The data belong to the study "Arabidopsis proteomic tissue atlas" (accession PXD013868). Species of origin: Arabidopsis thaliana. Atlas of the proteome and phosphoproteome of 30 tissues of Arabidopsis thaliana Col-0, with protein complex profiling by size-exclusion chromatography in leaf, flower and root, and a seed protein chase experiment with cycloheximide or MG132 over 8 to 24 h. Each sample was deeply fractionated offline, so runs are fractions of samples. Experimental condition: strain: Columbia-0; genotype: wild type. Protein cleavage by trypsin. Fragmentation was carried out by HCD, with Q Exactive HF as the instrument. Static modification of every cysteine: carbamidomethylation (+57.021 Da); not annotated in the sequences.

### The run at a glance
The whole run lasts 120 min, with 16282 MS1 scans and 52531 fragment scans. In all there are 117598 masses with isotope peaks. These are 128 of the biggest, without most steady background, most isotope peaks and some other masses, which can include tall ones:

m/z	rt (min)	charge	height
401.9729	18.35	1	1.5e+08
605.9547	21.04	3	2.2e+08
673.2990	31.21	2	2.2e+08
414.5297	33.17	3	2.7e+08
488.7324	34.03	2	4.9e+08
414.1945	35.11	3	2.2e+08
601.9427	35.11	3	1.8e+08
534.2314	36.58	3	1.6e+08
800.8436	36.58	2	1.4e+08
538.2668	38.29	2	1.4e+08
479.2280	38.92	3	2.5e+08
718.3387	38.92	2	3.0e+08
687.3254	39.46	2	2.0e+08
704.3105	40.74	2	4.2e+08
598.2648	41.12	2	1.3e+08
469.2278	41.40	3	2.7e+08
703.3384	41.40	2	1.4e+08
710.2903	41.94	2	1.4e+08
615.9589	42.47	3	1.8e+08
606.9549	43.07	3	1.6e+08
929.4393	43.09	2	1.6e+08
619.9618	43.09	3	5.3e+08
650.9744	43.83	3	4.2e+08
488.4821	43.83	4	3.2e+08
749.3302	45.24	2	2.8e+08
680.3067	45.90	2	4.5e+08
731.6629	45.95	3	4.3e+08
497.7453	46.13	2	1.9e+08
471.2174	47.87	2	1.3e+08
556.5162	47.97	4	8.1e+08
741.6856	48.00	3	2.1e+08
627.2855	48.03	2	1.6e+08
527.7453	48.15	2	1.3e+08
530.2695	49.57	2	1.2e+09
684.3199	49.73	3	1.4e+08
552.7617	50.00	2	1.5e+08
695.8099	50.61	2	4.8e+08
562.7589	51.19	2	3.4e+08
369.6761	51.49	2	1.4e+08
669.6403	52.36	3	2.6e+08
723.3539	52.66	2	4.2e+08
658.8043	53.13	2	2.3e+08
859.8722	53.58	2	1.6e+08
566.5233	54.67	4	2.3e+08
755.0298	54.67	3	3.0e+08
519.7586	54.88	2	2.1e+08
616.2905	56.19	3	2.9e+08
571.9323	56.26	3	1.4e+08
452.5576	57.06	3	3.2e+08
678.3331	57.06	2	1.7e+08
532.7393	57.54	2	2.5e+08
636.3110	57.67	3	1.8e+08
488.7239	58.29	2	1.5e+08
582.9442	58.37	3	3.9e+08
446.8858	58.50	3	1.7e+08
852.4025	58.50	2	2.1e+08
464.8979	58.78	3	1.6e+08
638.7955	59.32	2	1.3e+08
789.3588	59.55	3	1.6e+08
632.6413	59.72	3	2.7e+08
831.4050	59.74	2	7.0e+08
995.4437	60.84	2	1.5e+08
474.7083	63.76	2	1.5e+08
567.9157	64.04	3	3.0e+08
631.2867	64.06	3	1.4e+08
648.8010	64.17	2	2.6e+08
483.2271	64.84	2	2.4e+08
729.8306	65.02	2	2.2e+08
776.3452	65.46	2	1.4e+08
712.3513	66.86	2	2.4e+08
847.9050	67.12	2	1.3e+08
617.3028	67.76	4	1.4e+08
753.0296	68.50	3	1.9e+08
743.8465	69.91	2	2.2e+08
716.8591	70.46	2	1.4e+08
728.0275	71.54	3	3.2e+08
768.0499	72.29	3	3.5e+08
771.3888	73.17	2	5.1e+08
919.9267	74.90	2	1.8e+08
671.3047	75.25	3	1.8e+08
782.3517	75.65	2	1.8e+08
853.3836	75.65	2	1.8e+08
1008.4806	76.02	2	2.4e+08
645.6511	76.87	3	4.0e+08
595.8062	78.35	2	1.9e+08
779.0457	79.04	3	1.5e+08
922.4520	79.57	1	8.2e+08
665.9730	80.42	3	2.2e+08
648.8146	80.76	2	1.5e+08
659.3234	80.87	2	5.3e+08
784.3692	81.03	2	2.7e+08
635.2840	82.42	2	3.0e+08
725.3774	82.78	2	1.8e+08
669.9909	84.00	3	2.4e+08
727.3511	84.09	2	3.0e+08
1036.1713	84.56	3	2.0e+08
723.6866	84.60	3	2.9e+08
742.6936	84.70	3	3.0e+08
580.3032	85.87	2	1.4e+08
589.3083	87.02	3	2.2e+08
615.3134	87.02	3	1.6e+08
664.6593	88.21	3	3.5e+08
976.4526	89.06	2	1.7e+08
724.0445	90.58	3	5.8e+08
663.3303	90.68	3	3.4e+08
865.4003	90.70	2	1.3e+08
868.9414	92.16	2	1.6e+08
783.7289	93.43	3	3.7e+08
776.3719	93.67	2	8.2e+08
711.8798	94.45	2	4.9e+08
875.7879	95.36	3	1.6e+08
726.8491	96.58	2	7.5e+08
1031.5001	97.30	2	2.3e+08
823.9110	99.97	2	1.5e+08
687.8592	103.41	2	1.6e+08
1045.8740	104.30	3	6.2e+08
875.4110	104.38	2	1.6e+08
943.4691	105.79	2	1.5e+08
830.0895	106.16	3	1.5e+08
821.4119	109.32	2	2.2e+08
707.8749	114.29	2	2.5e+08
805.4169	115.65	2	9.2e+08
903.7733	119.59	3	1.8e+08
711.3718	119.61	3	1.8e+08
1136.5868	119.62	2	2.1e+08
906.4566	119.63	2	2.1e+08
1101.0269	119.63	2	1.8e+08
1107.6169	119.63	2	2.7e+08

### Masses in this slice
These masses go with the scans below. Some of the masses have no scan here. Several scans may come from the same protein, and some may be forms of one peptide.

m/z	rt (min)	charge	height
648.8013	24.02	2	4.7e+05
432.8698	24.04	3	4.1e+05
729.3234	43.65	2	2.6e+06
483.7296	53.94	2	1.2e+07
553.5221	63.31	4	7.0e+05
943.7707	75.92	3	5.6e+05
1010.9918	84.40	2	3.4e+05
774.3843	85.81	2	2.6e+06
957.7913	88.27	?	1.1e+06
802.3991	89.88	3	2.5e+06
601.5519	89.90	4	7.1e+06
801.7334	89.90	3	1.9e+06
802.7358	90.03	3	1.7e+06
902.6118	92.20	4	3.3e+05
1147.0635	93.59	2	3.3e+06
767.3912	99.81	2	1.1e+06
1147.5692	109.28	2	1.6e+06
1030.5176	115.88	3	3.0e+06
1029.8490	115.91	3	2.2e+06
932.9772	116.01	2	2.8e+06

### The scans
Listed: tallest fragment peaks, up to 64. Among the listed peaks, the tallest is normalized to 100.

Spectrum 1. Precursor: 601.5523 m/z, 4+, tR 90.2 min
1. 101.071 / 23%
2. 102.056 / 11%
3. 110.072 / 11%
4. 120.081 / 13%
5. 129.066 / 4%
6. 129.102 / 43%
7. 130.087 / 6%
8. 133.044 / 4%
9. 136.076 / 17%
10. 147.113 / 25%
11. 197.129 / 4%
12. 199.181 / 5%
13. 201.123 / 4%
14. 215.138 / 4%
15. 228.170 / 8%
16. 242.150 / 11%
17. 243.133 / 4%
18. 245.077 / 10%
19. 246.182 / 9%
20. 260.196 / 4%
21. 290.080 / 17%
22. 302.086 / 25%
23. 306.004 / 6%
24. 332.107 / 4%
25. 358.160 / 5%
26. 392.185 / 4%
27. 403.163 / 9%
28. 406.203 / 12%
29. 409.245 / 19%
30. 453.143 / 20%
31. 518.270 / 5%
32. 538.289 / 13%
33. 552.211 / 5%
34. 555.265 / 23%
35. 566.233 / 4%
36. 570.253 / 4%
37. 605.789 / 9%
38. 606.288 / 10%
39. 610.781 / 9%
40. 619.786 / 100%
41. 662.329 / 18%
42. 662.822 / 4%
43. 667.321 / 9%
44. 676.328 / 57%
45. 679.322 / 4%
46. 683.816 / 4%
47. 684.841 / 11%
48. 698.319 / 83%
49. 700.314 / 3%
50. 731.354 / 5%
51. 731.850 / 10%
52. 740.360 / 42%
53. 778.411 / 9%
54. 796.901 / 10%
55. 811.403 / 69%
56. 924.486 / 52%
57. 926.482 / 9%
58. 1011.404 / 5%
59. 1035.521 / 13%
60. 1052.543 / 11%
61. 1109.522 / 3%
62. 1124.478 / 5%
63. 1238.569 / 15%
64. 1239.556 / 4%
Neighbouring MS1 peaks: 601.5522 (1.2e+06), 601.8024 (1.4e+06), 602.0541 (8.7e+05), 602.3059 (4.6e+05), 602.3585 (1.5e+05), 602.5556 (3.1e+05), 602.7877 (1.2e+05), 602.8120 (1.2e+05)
Peaks accounted for:
- 147.113: y1 +K
- 246.182: y2 +V
- 409.245: y3 +Y
- 538.289: y4 +E
- 698.319: y5 +C
- 811.403: y6 +L
- 406.203: y6++
- 924.486: y7 +L
- 1052.543: y8 +Q
- 228.170: b2 +VK
- 1109.522: b10
- 555.265: b10++
- 1238.569: b11 +E
- 619.786: b11++
- 676.328: b12++ +L
- 740.360: b13++ +Q
- 796.901: b14++ +L
- 129.102: y1-H2O
- 130.087: y1-NH3
- 1035.521: y8-NH3
- 610.781: b11-H2O++
- 667.321: b12-H2O++
- 731.354: b13-H2O++
- 731.850: b13-NH3++
- 201.123: int. LS
- 215.138: int. EL-CO
- 242.150: int. LQ
- 243.133: int. EL
- 245.077: int. ED
- 290.080: int. CE
- 332.107: int. SED
- 358.160: int. DEL
- 392.185: int. EYV
- 403.163: int. LCE
- 453.143: int. CEY
- 552.211: int. CEYV
- 101.071: Q immonium
- 102.056: E immonium
- 110.072: H immonium
- 133.044: C(cam) immonium
- 136.076: Y immonium
Best match: VKDGQHLSEDELQLLCEYVK (near certain)

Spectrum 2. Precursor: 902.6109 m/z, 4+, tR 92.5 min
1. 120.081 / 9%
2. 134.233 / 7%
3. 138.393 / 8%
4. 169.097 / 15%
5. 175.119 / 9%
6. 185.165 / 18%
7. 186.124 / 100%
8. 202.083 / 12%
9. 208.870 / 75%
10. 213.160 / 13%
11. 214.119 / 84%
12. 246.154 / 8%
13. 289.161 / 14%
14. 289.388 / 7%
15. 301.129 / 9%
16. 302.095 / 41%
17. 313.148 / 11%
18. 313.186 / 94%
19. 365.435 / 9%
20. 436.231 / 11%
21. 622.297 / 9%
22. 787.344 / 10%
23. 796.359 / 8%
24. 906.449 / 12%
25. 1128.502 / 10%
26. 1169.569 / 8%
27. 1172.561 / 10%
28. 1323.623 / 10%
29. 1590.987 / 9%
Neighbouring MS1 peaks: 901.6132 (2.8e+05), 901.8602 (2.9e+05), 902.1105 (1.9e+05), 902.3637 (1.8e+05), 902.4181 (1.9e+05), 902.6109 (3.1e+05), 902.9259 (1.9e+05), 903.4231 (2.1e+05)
Peaks accounted for: nothing assigned
Best match: no confident match

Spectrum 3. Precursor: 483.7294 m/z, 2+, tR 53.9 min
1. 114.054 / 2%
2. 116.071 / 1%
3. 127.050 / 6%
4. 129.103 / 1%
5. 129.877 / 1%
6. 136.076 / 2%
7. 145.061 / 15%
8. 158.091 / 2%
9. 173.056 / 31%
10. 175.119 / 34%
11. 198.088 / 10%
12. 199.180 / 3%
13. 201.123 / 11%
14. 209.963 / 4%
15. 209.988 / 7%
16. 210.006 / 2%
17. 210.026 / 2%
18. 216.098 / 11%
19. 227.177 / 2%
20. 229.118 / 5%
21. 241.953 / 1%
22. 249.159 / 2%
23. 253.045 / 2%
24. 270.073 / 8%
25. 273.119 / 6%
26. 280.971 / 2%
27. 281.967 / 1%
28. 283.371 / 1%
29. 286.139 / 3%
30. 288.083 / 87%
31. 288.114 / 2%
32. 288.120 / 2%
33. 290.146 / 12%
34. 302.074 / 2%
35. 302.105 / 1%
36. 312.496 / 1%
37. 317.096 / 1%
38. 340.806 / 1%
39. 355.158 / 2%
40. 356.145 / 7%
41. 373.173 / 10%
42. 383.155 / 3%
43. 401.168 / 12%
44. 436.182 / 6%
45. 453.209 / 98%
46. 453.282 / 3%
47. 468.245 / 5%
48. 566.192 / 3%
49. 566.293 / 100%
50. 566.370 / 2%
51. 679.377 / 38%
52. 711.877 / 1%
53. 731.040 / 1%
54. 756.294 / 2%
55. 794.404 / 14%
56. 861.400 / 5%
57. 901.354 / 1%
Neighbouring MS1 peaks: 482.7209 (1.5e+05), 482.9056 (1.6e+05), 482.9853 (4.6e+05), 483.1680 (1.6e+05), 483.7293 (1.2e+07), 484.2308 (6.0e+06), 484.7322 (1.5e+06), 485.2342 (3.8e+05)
Peaks accounted for:
- 175.119: y1 +R
- 290.146: y2 +D
- 453.209: y3 +Y
- 566.293: y4 +L
- 679.377: y5 +L
- 794.404: y6 +D
- 173.056: b2 +DG
- 288.083: b3 +D
- 401.168: b4 +L
- 158.091: y1-NH3
- 273.119: y2-NH3
- 436.182: y3-NH3
- 270.073: b3-H2O
- 383.155: b4-H2O
- 145.061: a2
- 373.173: a4
- 199.180: int. LL-CO
- 201.123: int. DL-CO
- 227.177: int. LL
- 229.118: int. DL
- 286.139: int. GDL
- 136.076: Y immonium
Best match: DGDLLYDR (near certain)

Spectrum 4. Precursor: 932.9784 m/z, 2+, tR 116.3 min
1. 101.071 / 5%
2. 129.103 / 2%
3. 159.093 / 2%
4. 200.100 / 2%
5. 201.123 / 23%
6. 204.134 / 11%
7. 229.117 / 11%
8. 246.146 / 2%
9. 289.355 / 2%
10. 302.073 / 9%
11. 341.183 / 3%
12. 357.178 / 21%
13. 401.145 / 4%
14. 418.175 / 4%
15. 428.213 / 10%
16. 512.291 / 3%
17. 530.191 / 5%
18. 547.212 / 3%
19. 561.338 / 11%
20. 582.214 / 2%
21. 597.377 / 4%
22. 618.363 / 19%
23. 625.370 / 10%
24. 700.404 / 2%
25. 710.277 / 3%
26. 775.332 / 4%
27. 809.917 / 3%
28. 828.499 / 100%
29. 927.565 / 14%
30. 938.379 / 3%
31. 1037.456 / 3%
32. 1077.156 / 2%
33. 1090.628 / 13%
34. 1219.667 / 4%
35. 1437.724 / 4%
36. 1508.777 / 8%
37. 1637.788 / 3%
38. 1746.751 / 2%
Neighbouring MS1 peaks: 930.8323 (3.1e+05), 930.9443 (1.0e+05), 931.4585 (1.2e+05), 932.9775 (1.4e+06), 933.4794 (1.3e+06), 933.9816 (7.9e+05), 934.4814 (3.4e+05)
Peaks accounted for:
- 204.134: y2 +GK
- 561.338: y5 +PFL
- 618.363: y6 +G
- 828.499: y8 +PL
- 927.565: y9 +V
- 1090.628: y10 +Y
- 1219.667: y11 +E
- 1437.724: y12 +W(diox)
- 1508.777: y13 +A
- 229.117: b2 +DI
- 357.178: b3 +Q
- 428.213: b4 +A
- 775.332: b6 +W(diox)E
- 938.379: b7 +Y
- 1037.456: b8 +V
- 129.103: y1-H2O
- 809.917: y14-H2O++
- 201.123: a2
- 200.100: int. QA
- 547.212: int. QAW(diox)E
- 582.214: int. AW(diox)EY
- 625.370: int. PLGPFL
- 101.071: Q immonium
- 159.093: W immonium
Best match: DIQAW(diox)EYVPLGPFLGK (very likely)

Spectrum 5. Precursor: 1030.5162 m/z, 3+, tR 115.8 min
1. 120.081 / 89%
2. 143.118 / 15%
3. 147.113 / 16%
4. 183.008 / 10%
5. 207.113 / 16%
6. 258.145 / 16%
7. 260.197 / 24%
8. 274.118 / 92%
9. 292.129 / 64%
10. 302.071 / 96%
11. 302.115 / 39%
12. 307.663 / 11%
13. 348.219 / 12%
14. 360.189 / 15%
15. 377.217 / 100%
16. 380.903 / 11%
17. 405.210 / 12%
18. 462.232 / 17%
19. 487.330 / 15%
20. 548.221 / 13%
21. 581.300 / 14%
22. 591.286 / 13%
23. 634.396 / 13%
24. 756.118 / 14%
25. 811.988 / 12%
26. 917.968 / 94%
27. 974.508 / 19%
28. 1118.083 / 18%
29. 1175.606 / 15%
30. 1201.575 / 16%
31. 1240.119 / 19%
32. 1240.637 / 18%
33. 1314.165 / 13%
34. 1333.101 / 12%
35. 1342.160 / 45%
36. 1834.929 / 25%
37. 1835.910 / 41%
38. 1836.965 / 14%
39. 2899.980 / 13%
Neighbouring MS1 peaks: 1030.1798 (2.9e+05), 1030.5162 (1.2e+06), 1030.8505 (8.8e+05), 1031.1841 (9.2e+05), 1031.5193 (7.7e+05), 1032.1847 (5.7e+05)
Peaks accounted for:
- 147.113: y1 +K
- 260.197: y2 +I
- 487.330: y4 +QV
- 634.396: y5 +F
- 1834.929: y15
- 917.968: y15++
- 974.508: y16++ +L
- 1118.083: y19++ +SSL
- 1175.606: y20++ +D
- 1240.119: y21++ +E
- 1342.160: y23++ +GF
- 292.129: b3 +FSG
- 405.210: b4 +L
- 462.232: b5 +G
- 274.118: b3-H2O
- 591.286: b6-H2O
- 207.113: a2
- 377.217: a4
- 258.145: int. SGL
- 120.081: F immonium
Best match: FSGLGFEDSSLLPENEFKNDNLFQVIK picked at isotope +2 (very likely)

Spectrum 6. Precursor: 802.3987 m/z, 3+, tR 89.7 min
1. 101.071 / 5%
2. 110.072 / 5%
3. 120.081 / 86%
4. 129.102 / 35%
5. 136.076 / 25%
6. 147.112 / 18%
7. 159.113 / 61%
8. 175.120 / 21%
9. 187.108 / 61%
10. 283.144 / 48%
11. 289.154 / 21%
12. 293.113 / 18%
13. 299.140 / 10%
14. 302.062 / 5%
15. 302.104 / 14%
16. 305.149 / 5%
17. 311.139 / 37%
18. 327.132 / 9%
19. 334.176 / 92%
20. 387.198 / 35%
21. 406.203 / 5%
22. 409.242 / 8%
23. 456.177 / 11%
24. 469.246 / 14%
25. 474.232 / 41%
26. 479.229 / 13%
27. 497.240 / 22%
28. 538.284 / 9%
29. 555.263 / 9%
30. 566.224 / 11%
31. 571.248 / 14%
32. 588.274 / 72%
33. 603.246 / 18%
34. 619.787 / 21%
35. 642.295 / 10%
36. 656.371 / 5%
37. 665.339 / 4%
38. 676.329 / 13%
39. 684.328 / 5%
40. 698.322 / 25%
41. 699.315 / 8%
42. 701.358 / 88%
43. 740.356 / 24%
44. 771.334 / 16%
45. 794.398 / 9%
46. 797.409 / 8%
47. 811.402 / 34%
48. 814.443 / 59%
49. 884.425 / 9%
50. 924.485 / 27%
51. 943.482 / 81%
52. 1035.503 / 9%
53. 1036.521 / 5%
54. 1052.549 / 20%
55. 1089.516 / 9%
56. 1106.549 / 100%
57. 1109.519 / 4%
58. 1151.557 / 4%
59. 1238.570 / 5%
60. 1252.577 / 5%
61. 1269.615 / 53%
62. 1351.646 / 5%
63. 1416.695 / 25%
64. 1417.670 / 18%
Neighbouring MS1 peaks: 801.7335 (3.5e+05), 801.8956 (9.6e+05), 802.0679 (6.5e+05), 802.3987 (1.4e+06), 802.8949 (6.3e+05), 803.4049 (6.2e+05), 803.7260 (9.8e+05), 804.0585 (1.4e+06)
Peaks accounted for:
- 147.112: y1 +K
- 409.242: y3 +YV
- 538.284: y4 +E
- 698.322: y5 +C
- 811.402: y6 +L
- 406.203: y6++
- 924.485: y7 +L
- 1052.549: y8 +Q
- 665.339: b6
- 1109.519: b10
- 555.263: b10++
- 1238.570: b11 +E
- 619.787: b11++
- 1351.646: b12 +L
- 676.329: b12++
- 740.356: b13++ +Q
- 129.102: y1-H2O
- 1035.503: y8-NH3
- 101.071: Q immonium
- 110.072: H immonium
- 136.076: Y immonium
Best match: VKDGQHLSEDELQLLCEYVK picked at isotope +2 (near certain)

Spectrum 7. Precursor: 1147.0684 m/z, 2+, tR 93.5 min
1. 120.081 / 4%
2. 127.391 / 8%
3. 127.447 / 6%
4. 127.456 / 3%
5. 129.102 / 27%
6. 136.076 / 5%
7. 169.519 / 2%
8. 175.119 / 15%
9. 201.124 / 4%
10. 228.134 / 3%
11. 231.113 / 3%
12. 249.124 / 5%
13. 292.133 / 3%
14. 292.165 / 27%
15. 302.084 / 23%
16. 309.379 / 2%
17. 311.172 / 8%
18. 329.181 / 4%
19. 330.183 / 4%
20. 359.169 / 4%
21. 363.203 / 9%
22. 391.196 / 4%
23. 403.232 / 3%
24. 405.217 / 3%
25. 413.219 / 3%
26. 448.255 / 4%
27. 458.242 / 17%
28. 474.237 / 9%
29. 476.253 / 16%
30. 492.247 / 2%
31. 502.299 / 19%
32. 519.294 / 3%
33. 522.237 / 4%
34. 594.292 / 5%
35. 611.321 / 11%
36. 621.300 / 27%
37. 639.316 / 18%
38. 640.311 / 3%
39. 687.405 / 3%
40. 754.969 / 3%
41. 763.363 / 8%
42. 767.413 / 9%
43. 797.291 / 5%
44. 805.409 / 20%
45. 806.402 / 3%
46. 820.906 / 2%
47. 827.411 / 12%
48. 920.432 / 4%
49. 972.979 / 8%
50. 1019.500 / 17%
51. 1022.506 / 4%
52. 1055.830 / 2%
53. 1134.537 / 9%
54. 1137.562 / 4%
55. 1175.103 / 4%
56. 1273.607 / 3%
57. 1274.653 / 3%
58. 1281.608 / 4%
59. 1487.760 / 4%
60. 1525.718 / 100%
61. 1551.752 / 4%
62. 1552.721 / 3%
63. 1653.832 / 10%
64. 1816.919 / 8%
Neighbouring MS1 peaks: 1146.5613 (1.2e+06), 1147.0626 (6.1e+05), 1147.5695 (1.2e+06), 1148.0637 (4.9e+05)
Peaks accounted for:
- 175.119: y1 +R
- 403.232: y3 +VE
- 502.299: y4 +V
- 805.409: y7 +TSD
- 920.432: y8 +D
- 1019.500: y9 +V
- 1134.537: y10 +D
- 1281.608: y11 +F
- 1525.718: y13 +PF
- 763.363: y13++
- 1653.832: y14 +K
- 827.411: y14++
- 972.979: y17++ +GAY
- 1022.506: y18++ +V
- 249.124: b2 +FT
- 405.217: b4 +VG
- 476.253: b5 +A
- 639.316: b6 +Y
- 767.413: b7 +K
- 1273.607: b11
- 231.113: b2-H2O
- 330.183: b3-H2O
- 458.242: b5-H2O
- 621.300: b6-H2O
- 448.255: a5
- 611.321: a6
- 1137.562: p-H2O++
- 201.124: int. TV
- 228.134: int. VGA
- 292.133: int. GAY
- 292.165: int. YK
- 329.181: int. TVGA
- 363.203: int. AYK
- 391.196: int. VGAY
- 120.081: F immonium
- 136.076: Y immonium
Best match: FTVGAYKPFFDVDTSDVVER picked at isotope +1 (near certain)

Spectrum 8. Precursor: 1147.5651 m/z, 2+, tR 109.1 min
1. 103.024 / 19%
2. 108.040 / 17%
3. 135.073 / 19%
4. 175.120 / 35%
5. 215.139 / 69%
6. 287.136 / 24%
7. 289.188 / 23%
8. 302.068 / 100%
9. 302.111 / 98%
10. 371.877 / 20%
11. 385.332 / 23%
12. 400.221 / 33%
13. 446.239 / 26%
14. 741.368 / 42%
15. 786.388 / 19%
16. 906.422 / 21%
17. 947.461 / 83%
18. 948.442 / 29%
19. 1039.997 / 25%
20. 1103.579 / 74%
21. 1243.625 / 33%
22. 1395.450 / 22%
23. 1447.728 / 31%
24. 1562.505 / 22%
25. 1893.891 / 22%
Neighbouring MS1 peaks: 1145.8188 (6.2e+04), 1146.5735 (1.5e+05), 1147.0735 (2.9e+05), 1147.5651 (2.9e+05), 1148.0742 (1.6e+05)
Peaks accounted for:
- 175.120: y1 +R
- 446.239: y4 +AAE
- 741.368: y7 +SHA
- 1243.625: y11
- 1447.728: y13 +GF
- 1893.891: y17
- 947.461: y17++
- 1039.997: y19++ +GQ
- 215.139: b2 +IT
- 400.221: b4 +GQ
- 287.136: y2-NH3
Best match: ITGQPEGYGFIEFISHAAAER picked at isotope +1 (very likely)

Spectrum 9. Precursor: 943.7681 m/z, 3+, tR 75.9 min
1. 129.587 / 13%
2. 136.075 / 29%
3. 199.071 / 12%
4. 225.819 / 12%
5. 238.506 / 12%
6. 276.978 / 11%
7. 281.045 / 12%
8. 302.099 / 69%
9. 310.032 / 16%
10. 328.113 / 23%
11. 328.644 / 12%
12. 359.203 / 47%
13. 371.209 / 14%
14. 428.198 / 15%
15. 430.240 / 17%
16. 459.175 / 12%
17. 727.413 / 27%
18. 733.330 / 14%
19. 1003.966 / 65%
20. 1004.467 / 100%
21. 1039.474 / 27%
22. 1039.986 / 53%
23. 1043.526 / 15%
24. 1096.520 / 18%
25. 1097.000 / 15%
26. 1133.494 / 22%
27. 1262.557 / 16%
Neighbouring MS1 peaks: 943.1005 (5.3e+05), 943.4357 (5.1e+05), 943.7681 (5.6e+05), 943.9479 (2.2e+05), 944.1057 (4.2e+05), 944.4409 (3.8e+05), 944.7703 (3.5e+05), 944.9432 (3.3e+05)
Peaks accounted for:
- 359.203: y3 +PSR
- 430.240: y4 +A
- 727.413: y7 +SPL
- 1043.526: y10 +SND
- 1004.467: y18++
- 1039.986: y19++ +A
- 1096.520: y20++ +L
- 199.071: b2-H2O
- 328.113: b3-H2O
- 136.075: Y immonium
Best match: ESEYQLAPWQSDVN(deam)HSNDSPLAPSR picked at isotope +1 (toss-up); or ESEYQLAPWQ(deam)SDVNHSNDSPLAPSR picked at isotope +1 (long shot); or ESEYQLAPWQSDVNHSNDSPLAPSR picked at isotope +2 (long shot)

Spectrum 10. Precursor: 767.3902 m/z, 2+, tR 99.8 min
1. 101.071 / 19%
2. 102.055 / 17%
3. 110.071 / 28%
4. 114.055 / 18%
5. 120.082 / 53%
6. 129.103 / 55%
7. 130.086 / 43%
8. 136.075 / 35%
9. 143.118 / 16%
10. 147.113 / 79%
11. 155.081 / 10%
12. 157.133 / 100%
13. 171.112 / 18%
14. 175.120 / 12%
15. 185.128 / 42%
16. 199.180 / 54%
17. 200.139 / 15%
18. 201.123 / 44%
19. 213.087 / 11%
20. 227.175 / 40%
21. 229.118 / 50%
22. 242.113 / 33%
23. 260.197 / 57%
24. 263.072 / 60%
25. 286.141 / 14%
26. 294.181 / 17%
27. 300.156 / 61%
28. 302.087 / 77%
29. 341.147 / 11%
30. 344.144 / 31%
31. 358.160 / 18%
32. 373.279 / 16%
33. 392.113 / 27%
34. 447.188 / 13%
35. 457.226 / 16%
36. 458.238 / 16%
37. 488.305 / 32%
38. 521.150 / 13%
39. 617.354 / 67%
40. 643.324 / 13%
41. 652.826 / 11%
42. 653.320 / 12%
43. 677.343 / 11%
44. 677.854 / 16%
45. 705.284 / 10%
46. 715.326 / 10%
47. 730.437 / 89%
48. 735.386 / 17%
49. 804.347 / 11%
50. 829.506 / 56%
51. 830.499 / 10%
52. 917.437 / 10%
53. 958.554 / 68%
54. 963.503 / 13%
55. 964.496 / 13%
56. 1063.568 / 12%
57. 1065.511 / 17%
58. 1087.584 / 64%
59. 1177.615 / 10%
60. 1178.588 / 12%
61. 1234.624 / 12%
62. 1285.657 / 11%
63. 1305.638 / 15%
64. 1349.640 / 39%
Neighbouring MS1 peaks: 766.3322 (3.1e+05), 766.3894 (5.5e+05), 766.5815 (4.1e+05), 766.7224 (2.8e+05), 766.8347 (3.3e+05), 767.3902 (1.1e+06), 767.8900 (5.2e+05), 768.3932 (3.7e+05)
Peaks accounted for:
- 147.113: y1 +K
- 260.197: y2 +I
- 373.279: y3 +I
- 488.305: y4 +D
- 617.354: y5 +E
- 730.437: y6 +I
- 829.506: y7 +V
- 958.554: y8 +E
- 1087.584: y9 +E
- 1234.624: y10 +M(ox)
- 1349.640: y11 +D
- 185.128: b2 +AL
- 300.156: b3 +D
- 447.188: b4 +M(ox)
- 705.284: b6 +EE
- 804.347: b7 +V
- 917.437: b8 +I
- 129.103: y1-H2O
- 130.086: y1-NH3
- 1285.657: y11-CH4SO
- 157.133: a2
- 199.180: int. II-CO
- 201.123: int. LD-CO
- 227.175: int. II
- 229.118: int. LD
- 263.072: int. DM(ox)
- 358.160: int. EEV
- 392.113: int. DM(ox)E
- 102.055: E immonium
Best match: ALDM(ox)EEVIEDIIK (near certain)

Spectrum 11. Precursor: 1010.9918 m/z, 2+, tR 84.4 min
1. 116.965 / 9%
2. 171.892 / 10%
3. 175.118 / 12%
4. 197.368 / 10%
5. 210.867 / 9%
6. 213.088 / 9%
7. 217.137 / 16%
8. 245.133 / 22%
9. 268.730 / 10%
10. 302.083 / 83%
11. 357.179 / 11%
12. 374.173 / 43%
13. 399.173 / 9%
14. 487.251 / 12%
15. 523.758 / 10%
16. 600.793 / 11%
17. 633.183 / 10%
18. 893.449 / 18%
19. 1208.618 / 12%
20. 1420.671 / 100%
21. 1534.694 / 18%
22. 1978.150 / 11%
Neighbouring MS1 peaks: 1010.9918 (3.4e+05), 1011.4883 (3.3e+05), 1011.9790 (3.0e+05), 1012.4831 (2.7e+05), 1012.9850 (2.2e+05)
Peaks accounted for:
- 175.118: y1 +R
- 893.449: y7
- 1420.671: y12
- 1534.694: y13 +N
- 245.133: b2 +LM
- 374.173: b3 +E
- 487.251: b4 +L
- 217.137: a2
- 213.088: int. PD
Best match: LMELNPDSEVYQNLEAR (very likely)

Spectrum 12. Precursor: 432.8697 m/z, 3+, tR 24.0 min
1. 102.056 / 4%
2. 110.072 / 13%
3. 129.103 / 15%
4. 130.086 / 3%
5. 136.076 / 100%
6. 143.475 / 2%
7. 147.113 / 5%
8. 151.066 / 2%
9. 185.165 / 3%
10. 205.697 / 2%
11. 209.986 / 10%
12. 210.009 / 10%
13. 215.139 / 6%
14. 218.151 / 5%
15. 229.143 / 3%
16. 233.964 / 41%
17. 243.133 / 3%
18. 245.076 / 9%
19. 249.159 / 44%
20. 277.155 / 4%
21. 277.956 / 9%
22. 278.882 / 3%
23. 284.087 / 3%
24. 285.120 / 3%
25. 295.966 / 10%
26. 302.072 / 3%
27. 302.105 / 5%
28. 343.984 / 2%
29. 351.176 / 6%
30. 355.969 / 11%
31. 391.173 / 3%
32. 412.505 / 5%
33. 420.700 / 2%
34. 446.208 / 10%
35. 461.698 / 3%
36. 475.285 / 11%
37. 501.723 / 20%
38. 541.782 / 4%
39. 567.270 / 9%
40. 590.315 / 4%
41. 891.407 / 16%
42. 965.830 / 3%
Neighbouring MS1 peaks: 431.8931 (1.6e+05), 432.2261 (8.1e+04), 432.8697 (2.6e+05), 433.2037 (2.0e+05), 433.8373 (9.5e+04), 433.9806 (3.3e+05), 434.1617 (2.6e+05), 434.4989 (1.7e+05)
Peaks accounted for:
- 147.113: y1 +K
- 218.151: y2 +A
- 475.285: y4 +EK
- 590.315: y5 +D
- 891.407: y8 +GDE
- 446.208: y8++
- 567.270: y10++ +LE
- 277.155: b2 +YL
- 129.103: y1-H2O
- 130.086: y1-NH3
- 229.143: y4-H2O++
- 351.176: y6-H2O++
- 501.723: y9-H2O++
- 249.159: a2
- 215.139: int. LE-CO
- 243.133: int. LE
- 245.076: int. DE
- 102.056: E immonium
- 136.076: Y immonium
Best match: YLEGDEDEKAK (near certain)

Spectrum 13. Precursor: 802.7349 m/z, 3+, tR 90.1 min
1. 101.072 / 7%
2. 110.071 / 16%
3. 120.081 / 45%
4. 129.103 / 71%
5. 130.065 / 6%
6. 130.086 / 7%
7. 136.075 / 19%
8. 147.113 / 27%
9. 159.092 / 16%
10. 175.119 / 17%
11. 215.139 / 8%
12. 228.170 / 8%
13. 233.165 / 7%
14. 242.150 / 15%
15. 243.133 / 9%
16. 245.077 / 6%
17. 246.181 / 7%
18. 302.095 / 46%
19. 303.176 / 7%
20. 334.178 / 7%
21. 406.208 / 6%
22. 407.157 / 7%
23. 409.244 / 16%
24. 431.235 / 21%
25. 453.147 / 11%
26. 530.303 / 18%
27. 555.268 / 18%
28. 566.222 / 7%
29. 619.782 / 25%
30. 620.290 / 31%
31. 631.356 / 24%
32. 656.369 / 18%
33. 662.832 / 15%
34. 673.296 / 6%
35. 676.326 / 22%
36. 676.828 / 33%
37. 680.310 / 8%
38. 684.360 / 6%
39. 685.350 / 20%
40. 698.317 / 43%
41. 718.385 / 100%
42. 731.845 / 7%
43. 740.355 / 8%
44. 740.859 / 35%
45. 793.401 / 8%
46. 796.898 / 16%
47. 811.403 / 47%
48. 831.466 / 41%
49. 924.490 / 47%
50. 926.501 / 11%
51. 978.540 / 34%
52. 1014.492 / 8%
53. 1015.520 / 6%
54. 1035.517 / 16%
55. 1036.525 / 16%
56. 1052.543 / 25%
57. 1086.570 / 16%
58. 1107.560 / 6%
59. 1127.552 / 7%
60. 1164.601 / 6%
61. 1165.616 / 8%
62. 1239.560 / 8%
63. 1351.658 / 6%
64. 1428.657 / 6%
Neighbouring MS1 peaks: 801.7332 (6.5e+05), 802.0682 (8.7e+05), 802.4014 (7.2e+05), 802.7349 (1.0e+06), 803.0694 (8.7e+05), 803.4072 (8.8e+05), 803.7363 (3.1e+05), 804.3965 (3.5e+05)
Peaks accounted for:
- 147.113: y1 +K
- 246.181: y2 +V
- 409.244: y3 +Y
- 698.317: y5 +CE
- 811.403: y6 +L
- 406.208: y6++
- 924.490: y7 +L
- 1052.543: y8 +Q
- 1165.616: y9 +L
- 228.170: b2 +VK
- 555.268: b10++
- 619.782: b11++ +E
- 1351.658: b12 +L
- 676.326: b12++
- 740.355: b13++ +Q
- 796.898: b14++ +L
- 129.103: y1-H2O
- 130.086: y1-NH3
- 680.310: y5-H2O
- 793.401: y6-H2O
- 1035.517: y8-NH3
- 731.845: b13-NH3++
- 453.147: int. CEY
- 101.072: Q immonium
- 110.071: H immonium
- 136.075: Y immonium
- 676.828: b12++ iso1
- 740.859: b13++ iso1
- 1036.525: y8-NH3 iso1
Best match: VKDGQHLSEDELQLLCEYVK picked at isotope +3 (near certain)

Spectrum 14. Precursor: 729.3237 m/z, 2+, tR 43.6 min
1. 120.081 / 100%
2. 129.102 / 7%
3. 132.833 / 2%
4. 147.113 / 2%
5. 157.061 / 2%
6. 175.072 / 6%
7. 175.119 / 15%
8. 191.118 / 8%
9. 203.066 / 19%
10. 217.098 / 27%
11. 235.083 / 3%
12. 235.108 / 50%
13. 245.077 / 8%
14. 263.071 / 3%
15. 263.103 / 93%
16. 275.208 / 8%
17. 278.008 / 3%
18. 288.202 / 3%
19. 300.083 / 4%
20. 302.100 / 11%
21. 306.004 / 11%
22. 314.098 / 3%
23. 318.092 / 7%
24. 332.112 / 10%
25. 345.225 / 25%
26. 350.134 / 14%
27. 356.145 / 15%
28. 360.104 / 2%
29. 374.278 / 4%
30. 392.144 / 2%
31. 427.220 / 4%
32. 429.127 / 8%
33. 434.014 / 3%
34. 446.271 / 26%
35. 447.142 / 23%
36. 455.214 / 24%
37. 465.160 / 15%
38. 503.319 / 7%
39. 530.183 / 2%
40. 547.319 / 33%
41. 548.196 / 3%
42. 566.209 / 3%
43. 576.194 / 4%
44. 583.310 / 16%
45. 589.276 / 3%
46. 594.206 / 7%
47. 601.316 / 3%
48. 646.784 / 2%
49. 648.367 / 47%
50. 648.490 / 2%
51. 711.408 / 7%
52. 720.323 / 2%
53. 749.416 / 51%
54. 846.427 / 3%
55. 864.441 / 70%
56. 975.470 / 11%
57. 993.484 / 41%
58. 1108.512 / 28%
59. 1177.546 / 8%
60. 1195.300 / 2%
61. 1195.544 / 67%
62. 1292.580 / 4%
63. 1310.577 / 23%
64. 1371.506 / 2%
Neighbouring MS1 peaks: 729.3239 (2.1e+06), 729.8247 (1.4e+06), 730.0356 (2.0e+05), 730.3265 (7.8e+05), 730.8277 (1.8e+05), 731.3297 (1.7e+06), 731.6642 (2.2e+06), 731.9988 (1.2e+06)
Peaks accounted for:
- 175.119: y1 +R
- 288.202: y2 +L
- 345.225: y3 +G
- 446.271: y4 +T
- 547.319: y5 +T
- 648.367: y6 +T
- 749.416: y7 +T
- 864.441: y8 +D
- 993.484: y9 +E
- 1108.512: y10 +D
- 1195.544: y11 +S
- 1310.577: y12 +D
- 263.103: b2 +FD
- 350.134: b3 +S
- 465.160: b4 +D
- 594.206: b5 +E
- 846.427: y8-H2O
- 975.470: y9-H2O
- 589.276: y11-H2O++
- 646.784: y12-H2O++
- 576.194: b5-H2O
- 235.108: a2
- 566.209: a5
- 720.323: p-H2O++
- 175.072: int. DS-CO
- 203.066: int. DS
- 245.077: int. DE
- 300.083: int. DSD-H2O
- 318.092: int. DSD
- 360.104: int. DED
- 120.081: F immonium
Best match: FDSDEDTTTTGLR (near certain)

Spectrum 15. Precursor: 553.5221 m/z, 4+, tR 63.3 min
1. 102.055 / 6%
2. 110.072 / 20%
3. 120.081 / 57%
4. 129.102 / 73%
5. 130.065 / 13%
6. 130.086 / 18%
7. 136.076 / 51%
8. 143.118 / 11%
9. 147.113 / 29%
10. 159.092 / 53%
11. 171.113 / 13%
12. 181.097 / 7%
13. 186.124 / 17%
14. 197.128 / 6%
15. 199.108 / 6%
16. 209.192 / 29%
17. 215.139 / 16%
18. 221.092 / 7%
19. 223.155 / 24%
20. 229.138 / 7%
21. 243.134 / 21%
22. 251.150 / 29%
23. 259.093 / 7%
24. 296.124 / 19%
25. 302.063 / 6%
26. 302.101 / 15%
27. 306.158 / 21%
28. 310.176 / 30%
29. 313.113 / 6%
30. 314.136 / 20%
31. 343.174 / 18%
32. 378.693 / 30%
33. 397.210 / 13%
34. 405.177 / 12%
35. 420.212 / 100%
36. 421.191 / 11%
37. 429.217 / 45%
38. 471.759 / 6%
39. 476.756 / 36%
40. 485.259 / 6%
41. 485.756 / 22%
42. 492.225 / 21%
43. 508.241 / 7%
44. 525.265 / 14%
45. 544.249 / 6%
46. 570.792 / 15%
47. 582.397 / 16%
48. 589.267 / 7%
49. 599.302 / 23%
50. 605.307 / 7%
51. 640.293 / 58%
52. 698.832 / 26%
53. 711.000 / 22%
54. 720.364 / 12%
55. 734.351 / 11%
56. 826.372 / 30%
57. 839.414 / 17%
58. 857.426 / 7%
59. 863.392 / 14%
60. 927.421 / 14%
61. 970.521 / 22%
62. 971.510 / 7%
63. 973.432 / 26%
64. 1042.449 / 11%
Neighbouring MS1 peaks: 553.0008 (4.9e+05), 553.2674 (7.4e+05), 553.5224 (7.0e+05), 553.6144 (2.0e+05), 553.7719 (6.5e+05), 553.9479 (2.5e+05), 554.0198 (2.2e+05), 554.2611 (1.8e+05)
Peaks accounted for:
- 147.113: y1 +K
- 310.176: y2 +Y
- 397.210: y3 +S
- 199.108: y3++
- 525.265: y4 +Q
- 640.293: y5 +D
- 826.372: y6 +W
- 927.421: y7 +T
- 1042.449: y8 +D
- 863.392: y15++
- 251.150: b2 +HI
- 485.259: b4 +PH
- 243.134: b4++
- 343.174: b6++ +AE
- 378.693: b7++ +A
- 857.426: b8 +T
- 429.217: b8++
- 970.521: b9 +L
- 485.756: b9++
- 129.102: y1-H2O
- 130.086: y1-NH3
- 508.241: y4-NH3
- 405.177: y6-NH3++
- 839.414: b8-H2O
- 420.212: b8-H2O++
- 476.756: b9-H2O++
- 223.155: a2
- 197.128: int. TL-H2O
- 215.139: int. TL
- 296.124: int. PTD-H2O
- 306.158: int. PHA
- 314.136: int. PTD
- 102.055: E immonium
- 110.072: H immonium
- 136.076: Y immonium
- 159.092: W immonium
Best match: HIPHAEATLPTDTWDQSYK picked at isotope +1 (near certain)

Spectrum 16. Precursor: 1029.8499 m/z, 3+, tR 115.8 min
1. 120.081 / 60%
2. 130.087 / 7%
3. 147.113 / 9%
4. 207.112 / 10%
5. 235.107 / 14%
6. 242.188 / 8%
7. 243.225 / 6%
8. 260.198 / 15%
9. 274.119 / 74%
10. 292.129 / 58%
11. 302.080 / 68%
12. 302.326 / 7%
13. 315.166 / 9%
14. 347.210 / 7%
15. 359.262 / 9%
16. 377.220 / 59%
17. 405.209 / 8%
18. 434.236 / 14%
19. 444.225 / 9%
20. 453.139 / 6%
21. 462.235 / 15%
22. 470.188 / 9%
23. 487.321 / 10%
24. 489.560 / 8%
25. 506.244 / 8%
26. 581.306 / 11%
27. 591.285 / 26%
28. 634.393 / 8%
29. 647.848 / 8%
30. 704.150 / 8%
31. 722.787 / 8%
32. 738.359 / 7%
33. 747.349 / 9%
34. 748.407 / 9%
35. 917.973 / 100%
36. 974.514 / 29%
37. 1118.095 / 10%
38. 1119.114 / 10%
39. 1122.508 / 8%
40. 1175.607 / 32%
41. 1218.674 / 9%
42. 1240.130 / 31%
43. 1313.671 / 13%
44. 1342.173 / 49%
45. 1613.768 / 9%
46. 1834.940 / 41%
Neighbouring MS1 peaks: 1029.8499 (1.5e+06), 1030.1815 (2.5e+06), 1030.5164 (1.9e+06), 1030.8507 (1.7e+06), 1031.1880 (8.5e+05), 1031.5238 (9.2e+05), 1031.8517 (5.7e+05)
Peaks accounted for:
- 147.113: y1 +K
- 260.198: y2 +I
- 359.262: y3 +V
- 487.321: y4 +Q
- 634.393: y5 +F
- 1218.674: y10
- 1834.940: y15
- 917.973: y15++
- 974.514: y16++ +L
- 1118.095: y19++ +SSL
- 1175.607: y20++ +D
- 1240.130: y21++ +E
- 1313.671: y22++ +F
- 1342.173: y23++ +G
- 235.107: b2 +FS
- 292.129: b3 +G
- 405.209: b4 +L
- 462.235: b5 +G
- 738.359: b7 +FE
- 130.087: y1-NH3
- 242.188: y2-H2O
- 274.119: b3-H2O
- 444.225: b5-H2O
- 591.285: b6-H2O
- 1122.508: b11-H2O
- 207.112: a2
- 377.220: a4
- 315.166: int. SGLG
- 470.188: int. PENE
- 120.081: F immonium
Best match: FSGLGFEDSSLLPENEFKNDNLFQVIK (near certain)

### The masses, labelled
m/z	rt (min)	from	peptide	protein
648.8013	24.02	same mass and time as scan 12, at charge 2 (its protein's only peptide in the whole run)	YLEGDEDEKAK	hypothetical protein (A0A178W7W7) (rests on one peptide)
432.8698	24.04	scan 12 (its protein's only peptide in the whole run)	YLEGDEDEKAK	hypothetical protein (A0A178W7W7) (rests on one peptide)
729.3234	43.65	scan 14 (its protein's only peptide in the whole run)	FDSDEDTTTTGLR	hypothetical protein (A0A654FJC0) (rests on one peptide)
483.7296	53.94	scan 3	DGDLLYDR	MTB
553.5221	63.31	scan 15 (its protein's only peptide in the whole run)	HIPHAEATLPTDTWDQSYK picked at isotope +1	CNX1 (rests on one peptide)
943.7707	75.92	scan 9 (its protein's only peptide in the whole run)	ESEYQLAPWQSDVN(deam)HSNDSPLAPSR picked at isotope +1 (uncertain)	DUF7046 domain-containing protein (A0A654G493) (rests on one peptide)
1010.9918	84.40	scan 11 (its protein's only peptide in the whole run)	LMELNPDSEVYQNLEAR	Tetratricopeptide repeat (TPR)-like superfamily protein (A0A1P8AQJ5) (rests on one peptide)
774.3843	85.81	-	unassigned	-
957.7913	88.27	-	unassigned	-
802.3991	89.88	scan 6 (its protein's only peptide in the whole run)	VKDGQHLSEDELQLLCEYVK picked at isotope +2	FYPP1 (or a close relative) (rests on one peptide)
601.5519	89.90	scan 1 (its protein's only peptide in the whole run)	VKDGQHLSEDELQLLCEYVK	FYPP1 (or a close relative) (rests on one peptide)
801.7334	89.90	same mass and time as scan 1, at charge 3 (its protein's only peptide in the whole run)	VKDGQHLSEDELQLLCEYVK	FYPP1 (or a close relative) (rests on one peptide)
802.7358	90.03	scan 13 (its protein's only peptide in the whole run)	VKDGQHLSEDELQLLCEYVK picked at isotope +3	FYPP1 (or a close relative) (rests on one peptide)
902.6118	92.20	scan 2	unassigned	-
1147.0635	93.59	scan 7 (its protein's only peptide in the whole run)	FTVGAYKPFFDVDTSDVVER picked at isotope +1	Protein YIP (A0A384K8E3) (rests on one peptide)
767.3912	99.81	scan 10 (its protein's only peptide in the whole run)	ALDM(ox)EEVIEDIIK	Selenium binding protein (Q8W465) (rests on one peptide)
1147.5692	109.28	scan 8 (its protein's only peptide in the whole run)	ITGQPEGYGFIEFISHAAAER picked at isotope +1	RBP47B' (rests on one peptide)
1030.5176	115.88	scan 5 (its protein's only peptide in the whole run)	FSGLGFEDSSLLPENEFKNDNLFQVIK picked at isotope +2	DUF7046 domain-containing protein (A0A654G493) (rests on one peptide)
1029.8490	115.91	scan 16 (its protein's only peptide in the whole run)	FSGLGFEDSSLLPENEFKNDNLFQVIK	DUF7046 domain-containing protein (A0A654G493) (rests on one peptide)
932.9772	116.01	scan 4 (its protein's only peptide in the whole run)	DIQAW(diox)EYVPLGPFLGK	FAH (rests on one peptide)

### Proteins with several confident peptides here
- Scans 5, 9 and 16: 2 peptides of DUF7046 domain-containing protein (AN1_LOCUS23090, A0A654G493). These scans cover residues 13-39 and 341-365 of its 737 residues.